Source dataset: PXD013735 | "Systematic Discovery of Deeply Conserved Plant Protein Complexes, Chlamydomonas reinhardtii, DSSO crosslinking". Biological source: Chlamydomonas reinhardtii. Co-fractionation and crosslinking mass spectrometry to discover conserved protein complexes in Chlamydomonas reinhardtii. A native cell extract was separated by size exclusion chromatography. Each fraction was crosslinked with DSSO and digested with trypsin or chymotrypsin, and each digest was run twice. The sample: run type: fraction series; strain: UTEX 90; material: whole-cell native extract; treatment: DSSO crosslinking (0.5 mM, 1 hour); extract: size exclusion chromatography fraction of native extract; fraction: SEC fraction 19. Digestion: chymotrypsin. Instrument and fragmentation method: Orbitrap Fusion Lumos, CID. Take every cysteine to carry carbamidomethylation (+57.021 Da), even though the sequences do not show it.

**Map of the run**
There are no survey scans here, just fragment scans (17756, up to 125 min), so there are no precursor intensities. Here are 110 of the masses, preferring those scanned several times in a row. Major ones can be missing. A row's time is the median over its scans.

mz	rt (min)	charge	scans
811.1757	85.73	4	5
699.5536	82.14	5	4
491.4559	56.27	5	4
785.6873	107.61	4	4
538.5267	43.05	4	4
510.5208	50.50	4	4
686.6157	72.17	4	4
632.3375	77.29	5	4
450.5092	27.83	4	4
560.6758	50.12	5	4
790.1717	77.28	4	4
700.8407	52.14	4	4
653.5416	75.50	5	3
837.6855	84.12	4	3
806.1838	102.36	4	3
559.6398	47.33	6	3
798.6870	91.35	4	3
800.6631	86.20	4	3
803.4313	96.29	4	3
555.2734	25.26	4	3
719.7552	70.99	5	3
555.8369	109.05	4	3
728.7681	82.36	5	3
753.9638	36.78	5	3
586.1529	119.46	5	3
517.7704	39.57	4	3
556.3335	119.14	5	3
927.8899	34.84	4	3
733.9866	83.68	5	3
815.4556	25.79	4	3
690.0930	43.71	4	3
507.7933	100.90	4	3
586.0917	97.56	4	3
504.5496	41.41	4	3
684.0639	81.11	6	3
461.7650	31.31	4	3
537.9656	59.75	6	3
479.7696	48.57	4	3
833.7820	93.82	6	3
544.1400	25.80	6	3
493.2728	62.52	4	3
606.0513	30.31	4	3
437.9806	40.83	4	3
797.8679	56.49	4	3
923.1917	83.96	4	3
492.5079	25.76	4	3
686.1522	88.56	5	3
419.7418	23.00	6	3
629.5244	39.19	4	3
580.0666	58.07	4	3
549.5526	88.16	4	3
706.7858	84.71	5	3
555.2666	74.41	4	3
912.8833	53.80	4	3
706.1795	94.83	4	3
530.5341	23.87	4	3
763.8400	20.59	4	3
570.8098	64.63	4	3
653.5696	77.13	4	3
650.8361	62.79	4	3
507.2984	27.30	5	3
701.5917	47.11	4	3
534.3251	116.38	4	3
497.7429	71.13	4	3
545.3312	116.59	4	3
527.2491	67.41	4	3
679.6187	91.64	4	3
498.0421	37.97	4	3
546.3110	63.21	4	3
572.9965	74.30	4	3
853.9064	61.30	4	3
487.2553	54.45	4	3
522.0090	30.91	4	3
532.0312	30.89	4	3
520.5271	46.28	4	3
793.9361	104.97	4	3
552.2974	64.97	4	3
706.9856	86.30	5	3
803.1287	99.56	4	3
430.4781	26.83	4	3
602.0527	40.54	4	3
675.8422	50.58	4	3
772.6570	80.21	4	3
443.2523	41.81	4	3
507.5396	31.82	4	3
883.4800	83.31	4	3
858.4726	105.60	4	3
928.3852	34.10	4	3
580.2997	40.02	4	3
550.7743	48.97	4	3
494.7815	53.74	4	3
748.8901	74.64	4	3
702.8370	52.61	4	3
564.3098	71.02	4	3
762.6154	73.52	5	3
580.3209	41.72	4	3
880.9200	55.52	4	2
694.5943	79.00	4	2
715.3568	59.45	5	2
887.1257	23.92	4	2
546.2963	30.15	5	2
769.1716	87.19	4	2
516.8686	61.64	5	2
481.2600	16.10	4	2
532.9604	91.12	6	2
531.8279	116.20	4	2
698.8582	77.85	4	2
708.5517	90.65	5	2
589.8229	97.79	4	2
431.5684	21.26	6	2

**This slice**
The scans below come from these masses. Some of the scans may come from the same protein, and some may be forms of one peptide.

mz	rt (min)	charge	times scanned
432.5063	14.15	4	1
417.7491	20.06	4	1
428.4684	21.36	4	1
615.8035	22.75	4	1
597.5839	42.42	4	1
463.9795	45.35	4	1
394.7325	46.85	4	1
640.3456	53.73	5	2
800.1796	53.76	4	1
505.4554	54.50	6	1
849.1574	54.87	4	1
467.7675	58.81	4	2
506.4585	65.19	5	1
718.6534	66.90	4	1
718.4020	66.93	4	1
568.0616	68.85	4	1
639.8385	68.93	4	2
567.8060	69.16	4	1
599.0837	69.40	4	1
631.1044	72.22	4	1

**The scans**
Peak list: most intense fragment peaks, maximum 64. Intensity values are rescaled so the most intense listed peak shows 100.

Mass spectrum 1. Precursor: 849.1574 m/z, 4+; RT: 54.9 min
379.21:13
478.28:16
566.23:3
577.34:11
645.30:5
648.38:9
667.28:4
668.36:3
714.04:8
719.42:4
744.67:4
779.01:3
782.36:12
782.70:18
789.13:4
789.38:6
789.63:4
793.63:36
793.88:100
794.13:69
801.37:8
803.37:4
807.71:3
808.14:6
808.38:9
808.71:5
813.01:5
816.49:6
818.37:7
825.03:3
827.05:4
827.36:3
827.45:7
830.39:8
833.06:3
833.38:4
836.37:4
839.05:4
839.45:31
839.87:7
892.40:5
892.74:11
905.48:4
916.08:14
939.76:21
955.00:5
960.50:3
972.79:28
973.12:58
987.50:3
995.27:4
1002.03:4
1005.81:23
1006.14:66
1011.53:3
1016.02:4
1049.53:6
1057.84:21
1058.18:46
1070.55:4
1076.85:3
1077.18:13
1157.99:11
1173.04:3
Possible sequences:
#1 SALDDKGNKDKEAAADSGAGGSDALGSGEAAVVRGF (prob. 0.90)
Labelled peaks:
ion	m/z
y3	379.21
y4	478.28
y5	577.34
y6	648.38
y7	719.42
y9	905.48
y11	1049.53
b8	801.37
b24+++	744.67
b25++	1173.04
b25+++	782.36
b27+++	830.39
b29+++	892.40
b30+++	916.08
b31+++	939.76
b32+++	972.79
b33+++	1005.81
b34+++	1057.84
b35+++	1076.85
b25+++ isotope	782.70
b29+++ isotope	892.74
b32+++ isotope	973.12
b33+++ isotope	1006.14
b34+++ isotope	1058.18

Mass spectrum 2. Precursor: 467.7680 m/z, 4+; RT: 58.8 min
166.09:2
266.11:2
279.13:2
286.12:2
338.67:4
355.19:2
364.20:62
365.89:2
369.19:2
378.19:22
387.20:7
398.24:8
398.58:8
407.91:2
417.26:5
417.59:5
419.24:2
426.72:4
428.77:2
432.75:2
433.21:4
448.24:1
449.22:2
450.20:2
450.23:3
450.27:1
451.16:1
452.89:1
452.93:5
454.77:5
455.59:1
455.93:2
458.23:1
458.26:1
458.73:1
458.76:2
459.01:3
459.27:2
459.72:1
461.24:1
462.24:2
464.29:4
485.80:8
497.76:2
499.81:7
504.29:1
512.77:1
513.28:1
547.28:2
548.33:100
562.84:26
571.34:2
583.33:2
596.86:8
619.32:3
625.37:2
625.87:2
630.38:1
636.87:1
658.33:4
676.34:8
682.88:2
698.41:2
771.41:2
Possible sequences:
#1 RFLSDGPPAAVREARLL (prob. 0.99)
Labelled peaks:
ion	m/z
y7++	428.77
y8++	464.29
y9++	499.81
y10++	548.33
y10+++	365.89
y11++	596.86
y11+++	398.24
y12++	625.37
y13++	682.88
y13+++	455.59
b3	417.26
b4	504.29
b5	619.32
b6	676.34
b6++	338.67
b7++	387.20
b6-H2O	658.33
b7-H2O++	378.19
b8-H2O++	426.72
b9-H2O++	462.24
b10-H2O++	497.76
y11+++ isotope	398.58
y13+++ isotope	455.93
y12++ isotope	625.87

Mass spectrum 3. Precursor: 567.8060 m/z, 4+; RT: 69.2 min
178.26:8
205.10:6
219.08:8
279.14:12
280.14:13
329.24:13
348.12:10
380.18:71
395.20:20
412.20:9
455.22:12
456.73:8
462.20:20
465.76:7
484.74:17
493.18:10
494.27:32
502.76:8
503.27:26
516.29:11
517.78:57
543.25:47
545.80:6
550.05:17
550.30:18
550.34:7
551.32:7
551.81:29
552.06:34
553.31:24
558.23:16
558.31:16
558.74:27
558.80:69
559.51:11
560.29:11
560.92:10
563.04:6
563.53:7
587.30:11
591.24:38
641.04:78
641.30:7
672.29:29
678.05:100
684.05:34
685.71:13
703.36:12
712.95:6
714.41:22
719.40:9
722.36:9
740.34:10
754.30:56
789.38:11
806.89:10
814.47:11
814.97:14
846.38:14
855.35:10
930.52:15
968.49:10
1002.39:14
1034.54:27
Possible sequences:
#1 AM[Oxidation]EPPVSLAAEDIRDAKVKVL (prob. 0.50)
Labelled peaks:
ion	m/z
y6++	329.24
y13++	714.41
y15++	814.47
y18+++	641.04
y19+++	684.05
y20++++	550.05
b2	219.08
b3	348.12
b6	641.30
p-CH4SO++++	551.81
y20++++ isotope	550.30
p-CH4SO++++ isotope	552.06
y15++ isotope	814.97

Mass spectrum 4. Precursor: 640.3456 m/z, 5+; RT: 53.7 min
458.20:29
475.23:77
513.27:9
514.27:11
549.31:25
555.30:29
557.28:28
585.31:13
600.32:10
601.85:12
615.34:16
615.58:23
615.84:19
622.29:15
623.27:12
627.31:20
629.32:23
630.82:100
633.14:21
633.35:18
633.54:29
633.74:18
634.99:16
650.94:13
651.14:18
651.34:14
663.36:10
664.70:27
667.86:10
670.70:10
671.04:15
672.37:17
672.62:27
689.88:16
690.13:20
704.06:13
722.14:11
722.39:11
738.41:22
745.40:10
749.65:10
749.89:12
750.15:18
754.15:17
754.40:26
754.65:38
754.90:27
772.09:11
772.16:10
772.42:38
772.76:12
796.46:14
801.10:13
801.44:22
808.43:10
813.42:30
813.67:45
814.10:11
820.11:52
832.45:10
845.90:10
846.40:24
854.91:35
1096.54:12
Possible sequences:
#1 IAEQAGGLGSTGQERVLDVNPEKVHQRVPL (prob. 0.60)
Labelled peaks:
ion	m/z
y10++	601.85
y19+++	738.41
y20+++	772.09
y21+++	801.10
y22+++	820.11
b5	513.27
b7	627.31
y21+++ isotope	801.44

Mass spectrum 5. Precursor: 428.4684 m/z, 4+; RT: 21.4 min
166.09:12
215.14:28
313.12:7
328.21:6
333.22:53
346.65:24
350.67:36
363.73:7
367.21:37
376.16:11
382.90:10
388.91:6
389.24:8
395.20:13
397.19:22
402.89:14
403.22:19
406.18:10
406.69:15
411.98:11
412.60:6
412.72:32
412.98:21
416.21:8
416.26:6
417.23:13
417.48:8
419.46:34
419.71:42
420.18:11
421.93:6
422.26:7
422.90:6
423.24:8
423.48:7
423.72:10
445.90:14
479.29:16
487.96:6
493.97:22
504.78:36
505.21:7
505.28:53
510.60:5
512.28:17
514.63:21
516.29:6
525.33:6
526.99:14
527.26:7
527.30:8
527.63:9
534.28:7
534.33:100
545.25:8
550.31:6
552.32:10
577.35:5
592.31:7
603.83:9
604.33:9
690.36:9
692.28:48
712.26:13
Possible sequences: no reliable match

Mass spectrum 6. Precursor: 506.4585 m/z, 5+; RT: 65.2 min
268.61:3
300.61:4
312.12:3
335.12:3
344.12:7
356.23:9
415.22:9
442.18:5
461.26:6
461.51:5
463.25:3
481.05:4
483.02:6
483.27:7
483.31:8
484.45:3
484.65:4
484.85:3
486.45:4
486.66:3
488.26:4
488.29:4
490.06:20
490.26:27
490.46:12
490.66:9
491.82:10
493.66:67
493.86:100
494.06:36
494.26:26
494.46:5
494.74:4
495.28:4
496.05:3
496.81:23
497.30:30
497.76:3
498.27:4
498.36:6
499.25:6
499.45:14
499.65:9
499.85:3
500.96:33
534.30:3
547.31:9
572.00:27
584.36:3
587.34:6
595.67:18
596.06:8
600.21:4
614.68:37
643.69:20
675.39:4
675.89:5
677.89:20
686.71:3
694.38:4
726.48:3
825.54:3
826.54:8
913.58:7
Possible sequences:
#1 M[Oxidation]AHDESGALRVGDFVRLDGTRPL (prob. 0.90)
Labelled peaks:
ion	m/z
y10++	587.34
y14+++	534.30
y15+++	572.00
y16+++	595.67
y17+++	614.68
y18+++	643.69
y19+++	686.71
b5	600.21
b5++	300.61
b6++	344.12
b6-H2O++	335.12
p-CH4SO^5	493.66
p-CH4SO^5 isotope	493.86
p-CH4SO^5 2nd isotope	494.06
p-CH4SO^5 3rd isotope	494.26

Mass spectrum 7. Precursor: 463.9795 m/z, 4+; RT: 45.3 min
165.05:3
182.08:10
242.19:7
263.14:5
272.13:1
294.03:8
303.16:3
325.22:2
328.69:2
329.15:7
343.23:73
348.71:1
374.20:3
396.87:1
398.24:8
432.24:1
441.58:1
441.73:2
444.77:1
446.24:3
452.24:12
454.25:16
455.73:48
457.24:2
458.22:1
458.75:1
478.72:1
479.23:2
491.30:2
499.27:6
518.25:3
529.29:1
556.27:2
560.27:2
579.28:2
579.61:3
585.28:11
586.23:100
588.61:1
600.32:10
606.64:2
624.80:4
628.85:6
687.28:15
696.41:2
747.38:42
Possible sequences: no peptide assigned

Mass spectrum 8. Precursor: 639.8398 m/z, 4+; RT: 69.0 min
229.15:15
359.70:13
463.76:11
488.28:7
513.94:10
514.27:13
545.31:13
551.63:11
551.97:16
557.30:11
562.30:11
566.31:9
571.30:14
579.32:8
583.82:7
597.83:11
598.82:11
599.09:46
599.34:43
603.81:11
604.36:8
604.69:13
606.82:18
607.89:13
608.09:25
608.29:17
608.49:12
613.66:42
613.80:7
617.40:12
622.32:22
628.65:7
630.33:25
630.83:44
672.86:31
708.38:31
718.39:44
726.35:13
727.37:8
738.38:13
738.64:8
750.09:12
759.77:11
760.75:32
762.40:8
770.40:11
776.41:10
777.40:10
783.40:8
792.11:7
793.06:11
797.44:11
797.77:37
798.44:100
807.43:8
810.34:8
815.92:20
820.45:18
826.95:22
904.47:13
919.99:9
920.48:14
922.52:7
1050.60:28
Possible sequences:
#1 RVSIDQAGVGSAAGNRLWPERAVF (prob. 0.90)
Labelled peaks:
ion	m/z
y6	718.39
y6++	359.70
y7	904.47
y11++	672.86
y12++	708.38
y15++	815.92
b7	770.40
b9++	463.76
b12++	571.30
b13++	606.82
b16+++	513.94
b17++	826.95
b17+++	551.63
b18++	919.99
b18+++	613.66
b23+++	797.77
y15-NH3++	807.43
y18-H2O++	920.48
b12-H2O++	562.30
b13-H2O++	597.83
b16+++ isotope	514.27
b17+++ isotope	551.97

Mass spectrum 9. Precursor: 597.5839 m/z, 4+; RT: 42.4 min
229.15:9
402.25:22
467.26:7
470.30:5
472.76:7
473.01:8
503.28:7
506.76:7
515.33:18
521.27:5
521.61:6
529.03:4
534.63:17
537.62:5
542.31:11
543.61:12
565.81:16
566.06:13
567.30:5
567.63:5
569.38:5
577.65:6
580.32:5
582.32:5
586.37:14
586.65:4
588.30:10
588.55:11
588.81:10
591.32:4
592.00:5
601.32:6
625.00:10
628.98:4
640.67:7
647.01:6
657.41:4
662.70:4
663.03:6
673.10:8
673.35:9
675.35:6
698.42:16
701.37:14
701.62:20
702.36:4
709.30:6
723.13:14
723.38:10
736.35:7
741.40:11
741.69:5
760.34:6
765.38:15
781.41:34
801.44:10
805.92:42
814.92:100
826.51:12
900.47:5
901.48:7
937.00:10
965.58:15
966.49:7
Possible sequences:
#1 TRVIVEKPFGRDSASSAALGRGL (prob. 0.90)
Labelled peaks:
ion	m/z
y4	402.25
y5	515.33
y6	586.37
y7	657.41
y16++	781.41
y16+++	521.27
b6	698.42
b7	826.51
b16+++	577.65
b17++	901.48
b17+++	601.32
b18++	937.00
b18+++	625.00
b19+++	662.70
int IVEK	470.30
y16+++ isotope	521.61
b19+++ isotope	663.03

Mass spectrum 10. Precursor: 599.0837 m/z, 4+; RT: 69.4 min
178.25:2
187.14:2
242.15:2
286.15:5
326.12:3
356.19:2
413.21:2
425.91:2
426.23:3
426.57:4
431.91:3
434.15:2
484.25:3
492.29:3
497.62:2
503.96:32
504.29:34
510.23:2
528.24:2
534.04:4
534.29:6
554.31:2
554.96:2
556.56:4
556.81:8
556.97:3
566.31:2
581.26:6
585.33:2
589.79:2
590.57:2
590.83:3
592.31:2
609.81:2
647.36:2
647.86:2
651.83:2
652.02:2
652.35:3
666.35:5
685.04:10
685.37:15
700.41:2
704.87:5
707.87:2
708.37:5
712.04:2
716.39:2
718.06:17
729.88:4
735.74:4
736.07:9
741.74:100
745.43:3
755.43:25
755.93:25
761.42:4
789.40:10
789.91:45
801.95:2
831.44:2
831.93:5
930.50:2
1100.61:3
Possible sequences:
#1 GIAVVREFIDQKVLGTKKDNY (prob. 0.90)
Labelled peaks:
ion	m/z
y7++	413.21
y11++	647.36
y11+++	431.91
y12++	704.87
y13++	761.42
y14+++	556.97
y16+++	652.02
y17+++	685.04
y18+++	718.06
y19+++	741.74
y19++++	556.56
b3	242.15
b10	1100.61
y19++++ isotope	556.81
y11++ isotope	647.86
y16+++ isotope	652.35
y17+++ isotope	685.37

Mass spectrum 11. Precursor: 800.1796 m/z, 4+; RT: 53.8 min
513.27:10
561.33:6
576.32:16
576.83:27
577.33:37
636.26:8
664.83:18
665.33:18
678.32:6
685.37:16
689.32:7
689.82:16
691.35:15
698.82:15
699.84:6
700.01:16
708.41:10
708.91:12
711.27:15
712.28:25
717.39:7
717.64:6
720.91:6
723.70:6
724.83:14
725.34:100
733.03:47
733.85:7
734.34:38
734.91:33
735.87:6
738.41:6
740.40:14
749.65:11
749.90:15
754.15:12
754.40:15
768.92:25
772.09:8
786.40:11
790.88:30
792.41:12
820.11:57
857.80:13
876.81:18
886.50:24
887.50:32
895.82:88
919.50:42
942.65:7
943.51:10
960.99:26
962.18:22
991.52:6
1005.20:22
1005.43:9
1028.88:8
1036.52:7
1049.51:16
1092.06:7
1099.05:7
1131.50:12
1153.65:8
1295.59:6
Possible sequences:
#1 IAEQAGGLGSTGQERVLDVNPEKVHQRVPL (prob. 0.90)
Labelled peaks:
ion	m/z
y12++	708.41
y19+++	738.41
y20+++	772.09
y22+++	820.11
y23+++	857.80
y24+++	876.81
y25+++	895.82
y26+++	919.50
y27+++	962.18
y28+++	1005.20
y28++++	754.15
y29+++	1028.88
b5	513.27
b8	740.40
y12++ isotope	708.91
y28++++ isotope	754.40

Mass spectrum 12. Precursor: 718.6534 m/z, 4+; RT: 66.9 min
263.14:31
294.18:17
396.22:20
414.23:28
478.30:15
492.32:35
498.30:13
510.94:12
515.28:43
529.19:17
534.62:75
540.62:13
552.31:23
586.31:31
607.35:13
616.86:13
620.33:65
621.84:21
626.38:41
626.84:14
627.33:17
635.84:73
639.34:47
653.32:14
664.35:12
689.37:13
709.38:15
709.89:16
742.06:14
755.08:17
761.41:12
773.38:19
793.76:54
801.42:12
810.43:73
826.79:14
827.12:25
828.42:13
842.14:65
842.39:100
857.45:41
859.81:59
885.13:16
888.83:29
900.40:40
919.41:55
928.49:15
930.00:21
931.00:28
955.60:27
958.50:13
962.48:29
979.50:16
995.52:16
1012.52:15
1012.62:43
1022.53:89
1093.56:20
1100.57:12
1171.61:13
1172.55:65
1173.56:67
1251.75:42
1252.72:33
Possible sequences:
#1 RPKLDADAAPGAAAAATAPAAGPPVAVVVKF at M+1 (prob. 0.60)
Labelled peaks:
ion	m/z
y2	294.18
y4	492.32
y9	955.60
y9++	478.30
y10	1012.62
y13	1251.75
y13++	626.38
b18++	810.43
b18+++	540.62
b21++	930.00
b21+++	620.33
b22++	958.50
b22+++	639.34
b27+++	793.76
b28+++	826.79
b29+++	859.81
y10-NH3++	498.30
b18-H2O++	801.42
b28+++ isotope	827.12

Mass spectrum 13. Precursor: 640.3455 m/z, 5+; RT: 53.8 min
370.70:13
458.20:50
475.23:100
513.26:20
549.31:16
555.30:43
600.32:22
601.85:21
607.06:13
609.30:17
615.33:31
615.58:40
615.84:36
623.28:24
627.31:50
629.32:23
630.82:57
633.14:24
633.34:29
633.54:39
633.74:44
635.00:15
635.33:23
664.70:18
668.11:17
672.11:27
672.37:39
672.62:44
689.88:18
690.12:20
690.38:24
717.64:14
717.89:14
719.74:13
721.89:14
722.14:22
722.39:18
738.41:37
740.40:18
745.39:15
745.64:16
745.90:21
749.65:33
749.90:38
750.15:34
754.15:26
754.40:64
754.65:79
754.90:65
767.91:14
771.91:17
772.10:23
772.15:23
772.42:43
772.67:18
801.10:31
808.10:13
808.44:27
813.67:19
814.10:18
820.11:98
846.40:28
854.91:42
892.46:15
The same neutral mass as scan 11, at another charge and at about the same time. The peaks in common include scan 11's b5, b8, y19+++, y20+++ and y22+++.
Possible sequences:
#1 IAEQAGGLGSTGQERVLDVNPEKVHQRVPL (prob. 0.60)
Labelled peaks:
ion	m/z
y10++	601.85
y19+++	738.41
y20+++	772.10
y21+++	801.10
y22+++	820.11
b5	513.26
b7	627.31
b8	740.40
b7-H2O	609.30
b8-H2O	722.39

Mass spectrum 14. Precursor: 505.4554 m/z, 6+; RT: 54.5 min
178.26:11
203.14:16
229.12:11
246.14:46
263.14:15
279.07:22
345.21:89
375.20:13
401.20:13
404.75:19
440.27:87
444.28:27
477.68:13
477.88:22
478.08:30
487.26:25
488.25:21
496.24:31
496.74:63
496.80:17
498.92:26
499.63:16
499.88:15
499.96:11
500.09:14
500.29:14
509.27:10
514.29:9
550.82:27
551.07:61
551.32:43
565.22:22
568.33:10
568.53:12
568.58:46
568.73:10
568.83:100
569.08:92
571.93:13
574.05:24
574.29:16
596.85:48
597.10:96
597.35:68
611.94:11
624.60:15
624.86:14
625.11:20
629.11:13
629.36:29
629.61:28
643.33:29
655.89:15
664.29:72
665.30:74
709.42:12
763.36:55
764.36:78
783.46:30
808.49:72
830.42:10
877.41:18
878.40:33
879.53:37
Possible sequences:
#1 TAEVLELAGNAARDNKKNRIVPRHIQL at M+1 (prob. 0.60)
Labelled peaks:
ion	m/z
y13++	808.49
b4	401.20
b5	514.29
b6	643.33

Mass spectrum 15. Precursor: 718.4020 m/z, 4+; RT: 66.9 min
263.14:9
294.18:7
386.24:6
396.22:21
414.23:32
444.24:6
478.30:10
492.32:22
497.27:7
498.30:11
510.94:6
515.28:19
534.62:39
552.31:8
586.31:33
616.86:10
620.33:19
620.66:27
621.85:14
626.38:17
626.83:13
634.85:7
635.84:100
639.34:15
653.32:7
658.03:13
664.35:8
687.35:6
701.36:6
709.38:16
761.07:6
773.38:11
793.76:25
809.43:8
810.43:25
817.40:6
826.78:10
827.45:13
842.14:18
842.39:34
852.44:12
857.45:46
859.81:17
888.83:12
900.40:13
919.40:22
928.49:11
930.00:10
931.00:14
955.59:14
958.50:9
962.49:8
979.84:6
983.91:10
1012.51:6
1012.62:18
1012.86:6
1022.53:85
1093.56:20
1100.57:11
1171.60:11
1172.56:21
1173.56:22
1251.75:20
Possible sequences:
#1 RPKLDADAAPGAAAAATAPAAGPPVAVVVKF (prob. 0.60)
Labelled peaks:
ion	m/z
y2	294.18
y4	492.32
y9	955.59
y9++	478.30
y10	1012.62
y13	1251.75
y13++	626.38
b18++	810.43
b21++	930.00
b21+++	620.33
b22++	958.50
b22+++	639.34
b27+++	793.76
b28+++	826.78
b29+++	859.81
y10-NH3++	498.30
b21+++ isotope	620.66

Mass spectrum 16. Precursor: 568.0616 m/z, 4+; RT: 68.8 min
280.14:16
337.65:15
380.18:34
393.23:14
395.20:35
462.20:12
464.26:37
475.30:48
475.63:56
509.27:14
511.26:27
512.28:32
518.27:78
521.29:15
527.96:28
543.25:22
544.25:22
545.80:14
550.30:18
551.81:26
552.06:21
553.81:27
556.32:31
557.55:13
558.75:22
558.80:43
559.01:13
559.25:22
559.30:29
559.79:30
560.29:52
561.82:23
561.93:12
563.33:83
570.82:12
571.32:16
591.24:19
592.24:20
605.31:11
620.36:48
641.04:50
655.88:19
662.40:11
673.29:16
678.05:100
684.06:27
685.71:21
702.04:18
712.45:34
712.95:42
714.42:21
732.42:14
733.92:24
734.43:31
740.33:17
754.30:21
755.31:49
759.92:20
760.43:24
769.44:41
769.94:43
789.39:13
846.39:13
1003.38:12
Possible sequences:
#1 AM[Oxidation]EPPVSLAAEDIRDAKVKVL at M+1 (prob. 0.25)
Labelled peaks:
ion	m/z
y13++	714.42
y18+++	641.04
y19+++	684.06
p-CH4SO++++	551.81
p-CH4SO++++ isotope	552.06

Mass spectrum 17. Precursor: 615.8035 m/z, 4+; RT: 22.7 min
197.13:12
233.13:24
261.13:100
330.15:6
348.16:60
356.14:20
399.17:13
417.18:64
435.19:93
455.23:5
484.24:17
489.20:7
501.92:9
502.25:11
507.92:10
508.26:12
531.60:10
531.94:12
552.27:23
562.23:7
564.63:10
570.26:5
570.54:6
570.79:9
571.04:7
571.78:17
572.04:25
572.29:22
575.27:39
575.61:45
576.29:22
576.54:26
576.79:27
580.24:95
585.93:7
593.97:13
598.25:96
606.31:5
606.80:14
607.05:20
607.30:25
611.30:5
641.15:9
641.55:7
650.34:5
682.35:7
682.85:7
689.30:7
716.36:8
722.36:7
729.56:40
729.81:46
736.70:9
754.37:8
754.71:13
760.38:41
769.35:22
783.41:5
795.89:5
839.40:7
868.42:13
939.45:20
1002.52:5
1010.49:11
Possible sequences:
#1 TGHFVIGASGGKNHSAAVTRDGSAY (prob. 0.90)
Labelled peaks:
ion	m/z
y7	769.35
y8	868.42
y9	939.45
y10	1010.49
y16++	795.89
y17++	839.40
y22+++	722.36
y23++++	576.29
b8	783.41
b14++	682.35
b14+++	455.23
b15+++	484.24
b16+++	507.92
b17+++	531.60
b18+++	564.63
b20+++	650.34
b23+++	736.70
b24+++	760.38
p-H2O++++	611.30
b16+++ isotope	508.26
b17+++ isotope	531.94
y23++++ isotope	576.54
y23++++ 2nd isotope	576.79
b14++ isotope	682.85

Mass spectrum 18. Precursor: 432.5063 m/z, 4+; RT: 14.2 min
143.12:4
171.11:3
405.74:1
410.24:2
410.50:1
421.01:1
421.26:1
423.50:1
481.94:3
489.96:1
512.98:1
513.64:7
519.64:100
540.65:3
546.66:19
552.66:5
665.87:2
Possible sequences:
#1 AVLLPKKTKGGKGEETA (prob. 0.90)
Labelled peaks:
ion	m/z
y13++	665.87
y14+++	481.94
y15+++	519.64
y16+++	552.66
b2	171.11
b15+++	512.98
b16+++	546.66
a2	143.12

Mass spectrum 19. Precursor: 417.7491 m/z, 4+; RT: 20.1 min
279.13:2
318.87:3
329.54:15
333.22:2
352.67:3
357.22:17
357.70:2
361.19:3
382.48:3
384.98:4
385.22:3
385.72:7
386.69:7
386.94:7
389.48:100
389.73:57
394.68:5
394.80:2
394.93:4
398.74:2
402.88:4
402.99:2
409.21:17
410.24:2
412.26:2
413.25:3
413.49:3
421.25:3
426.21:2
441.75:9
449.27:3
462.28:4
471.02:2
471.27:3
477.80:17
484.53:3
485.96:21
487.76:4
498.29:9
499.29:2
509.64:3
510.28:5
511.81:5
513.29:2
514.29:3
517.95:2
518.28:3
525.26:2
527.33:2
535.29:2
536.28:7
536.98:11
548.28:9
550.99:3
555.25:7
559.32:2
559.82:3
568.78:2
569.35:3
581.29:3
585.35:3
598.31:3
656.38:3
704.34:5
Possible sequences:
#1 RRSSQVPALAGRTRL (prob. 0.90)
Labelled peaks:
ion	m/z
y9++	477.80
y9+++	318.87
y10++	527.33
b6++	357.70
b8++	441.75
b9++	498.29
y5-NH3	585.35
y6-NH3	656.38
b5-NH3	598.31
p-H2O++++	413.25
p-NH3++++	413.49

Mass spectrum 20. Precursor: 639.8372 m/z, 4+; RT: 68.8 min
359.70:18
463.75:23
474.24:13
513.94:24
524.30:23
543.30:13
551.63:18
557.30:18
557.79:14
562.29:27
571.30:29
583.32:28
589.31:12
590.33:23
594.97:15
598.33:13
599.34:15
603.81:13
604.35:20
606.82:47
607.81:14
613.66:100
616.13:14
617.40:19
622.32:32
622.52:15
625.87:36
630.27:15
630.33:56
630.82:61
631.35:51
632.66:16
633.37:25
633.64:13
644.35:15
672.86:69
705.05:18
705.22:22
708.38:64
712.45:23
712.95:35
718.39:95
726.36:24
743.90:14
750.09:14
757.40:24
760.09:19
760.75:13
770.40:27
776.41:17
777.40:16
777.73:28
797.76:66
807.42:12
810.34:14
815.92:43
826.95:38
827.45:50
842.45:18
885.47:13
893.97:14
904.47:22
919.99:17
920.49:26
Same precursor as scan 8 and at about the same time. The peaks in common include that scan's b18+++, b23+++, y6, y6++, y7, y11++, y12++ and y15++.
Possible sequences:
#1 RVSIDQAGVGSAAGNRLWPERAVF (prob. 0.90)
Labelled peaks:
ion	m/z
y6	718.39
y6++	359.70
y7	904.47
y10++	644.35
y11++	672.86
y12++	708.38
y13++	743.90
y15++	815.92
y17++	893.97
b8	827.45
b9++	463.75
b12++	571.30
b13++	606.82
b16+++	513.94
b17++	826.95
b17+++	551.63
b18++	919.99
b18+++	613.66
b23+++	797.76
y15-NH3++	807.42
y18-H2O++	920.49
b12-H2O++	562.29

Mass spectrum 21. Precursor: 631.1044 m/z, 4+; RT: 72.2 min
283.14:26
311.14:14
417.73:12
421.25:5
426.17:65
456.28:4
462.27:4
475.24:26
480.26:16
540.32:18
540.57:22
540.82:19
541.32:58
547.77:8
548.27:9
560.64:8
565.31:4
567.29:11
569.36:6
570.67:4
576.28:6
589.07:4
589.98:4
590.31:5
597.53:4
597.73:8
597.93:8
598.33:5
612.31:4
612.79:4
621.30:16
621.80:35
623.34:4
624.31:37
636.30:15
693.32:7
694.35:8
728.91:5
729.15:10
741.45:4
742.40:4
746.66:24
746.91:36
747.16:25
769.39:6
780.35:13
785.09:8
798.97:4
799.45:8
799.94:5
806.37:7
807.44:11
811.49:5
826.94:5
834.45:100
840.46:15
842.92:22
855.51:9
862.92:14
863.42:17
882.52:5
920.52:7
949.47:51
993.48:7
Possible sequences: unidentified

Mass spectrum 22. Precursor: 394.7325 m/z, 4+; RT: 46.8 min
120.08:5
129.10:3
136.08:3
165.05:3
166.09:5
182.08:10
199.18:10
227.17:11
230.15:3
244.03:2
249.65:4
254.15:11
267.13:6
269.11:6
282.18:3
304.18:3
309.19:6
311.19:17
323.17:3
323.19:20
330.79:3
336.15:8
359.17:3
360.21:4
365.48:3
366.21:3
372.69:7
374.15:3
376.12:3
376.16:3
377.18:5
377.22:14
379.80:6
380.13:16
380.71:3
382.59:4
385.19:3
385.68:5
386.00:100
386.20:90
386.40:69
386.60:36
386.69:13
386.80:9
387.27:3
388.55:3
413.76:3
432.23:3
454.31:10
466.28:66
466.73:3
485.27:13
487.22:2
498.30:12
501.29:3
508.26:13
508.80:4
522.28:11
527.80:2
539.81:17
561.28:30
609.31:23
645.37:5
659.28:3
Possible sequences:
#1 KAGLQFPVGRIARY (prob. 0.60)
Labelled peaks:
ion	m/z
y1	182.08
y8++	466.28
y8+++	311.19
y9++	539.81
y9+++	360.21
b5	498.30
b5++	249.65
b6	645.37
b6++	323.19
b3-H2O++	120.08
int PVG	254.15
Imm-Y	136.08

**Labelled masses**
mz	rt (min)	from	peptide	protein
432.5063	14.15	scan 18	AVLLPKKTKGGKGEETA	H2A-II
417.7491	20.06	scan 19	RRSSQVPALAGRTRL	UDP-glucose:glycoprotein glucosyltransferase (A0A2K3DRT8)
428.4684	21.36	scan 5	unknown	-
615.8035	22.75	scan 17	TGHFVIGASGGKNHSAAVTRDGSAY	Regulator of chromosome condensation (A8JEA7)
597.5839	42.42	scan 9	TRVIVEKPFGRDSASSAALGRGL	Glucose-6-phosphate 1-dehydrogenase (A0A2K3DHV5)
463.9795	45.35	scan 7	unknown	-
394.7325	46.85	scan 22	KAGLQFPVGRIARY (uncertain)	H2A-II, if the peptide is right
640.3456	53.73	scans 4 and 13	IAEQAGGLGSTGQERVLDVNPEKVHQRVPL (uncertain)	fructose-bisphosphatase (A8IKQ0), if the peptide is right
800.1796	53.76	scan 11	IAEQAGGLGSTGQERVLDVNPEKVHQRVPL	fructose-bisphosphatase (A8IKQ0)
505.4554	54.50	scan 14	TAEVLELAGNAARDNKKNRIVPRHIQL at M+1 (uncertain)	H2A-II, if the peptide is right
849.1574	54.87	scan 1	SALDDKGNKDKEAAADSGAGGSDALGSGEAAVVRGF	UDP-glucose:glycoprotein glucosyltransferase (A0A2K3DRT8)
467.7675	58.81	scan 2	RFLSDGPPAAVREARLL	UDP-glucose:glycoprotein glucosyltransferase (A0A2K3DRT8)
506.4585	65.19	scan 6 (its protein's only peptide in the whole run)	M[Oxidation]AHDESGALRVGDFVRLDGTRPL	Small ribosomal subunit protein uS17c (A8JGS2) (rests on one peptide)
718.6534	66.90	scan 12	RPKLDADAAPGAAAAATAPAAGPPVAVVVKF at M+1 (uncertain)	Protein kinase domain-containing protein (A0A2K3CPN7), if the peptide is right
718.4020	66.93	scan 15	RPKLDADAAPGAAAAATAPAAGPPVAVVVKF (uncertain)	Protein kinase domain-containing protein (A0A2K3CPN7), if the peptide is right
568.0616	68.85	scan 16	AM[Oxidation]EPPVSLAAEDIRDAKVKVL at M+1 (only a guess)	Glucose-6-phosphate 1-dehydrogenase (A0A2K3DHV5), if the peptide is right
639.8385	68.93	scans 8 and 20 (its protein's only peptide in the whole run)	RVSIDQAGVGSAAGNRLWPERAVF	Peptidase M11 gametolysin domain-containing protein (A0A2K3DX32) (rests on one peptide)
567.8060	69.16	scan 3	AM[Oxidation]EPPVSLAAEDIRDAKVKVL (uncertain)	Glucose-6-phosphate 1-dehydrogenase (A0A2K3DHV5), if the peptide is right
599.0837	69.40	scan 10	GIAVVREFIDQKVLGTKKDNY	FAD-binding domain-containing protein (A8JAG1)
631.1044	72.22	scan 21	unknown	-

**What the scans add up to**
- Scans 1, 2 and 19: 3 peptides of UDP-glucose:glycoprotein glucosyltransferase (CHLRE_05g233303v5, A0A2K3DRT8). These scans cover residues 268-303, 974-990 and 1092-1106 of its 1852 residues.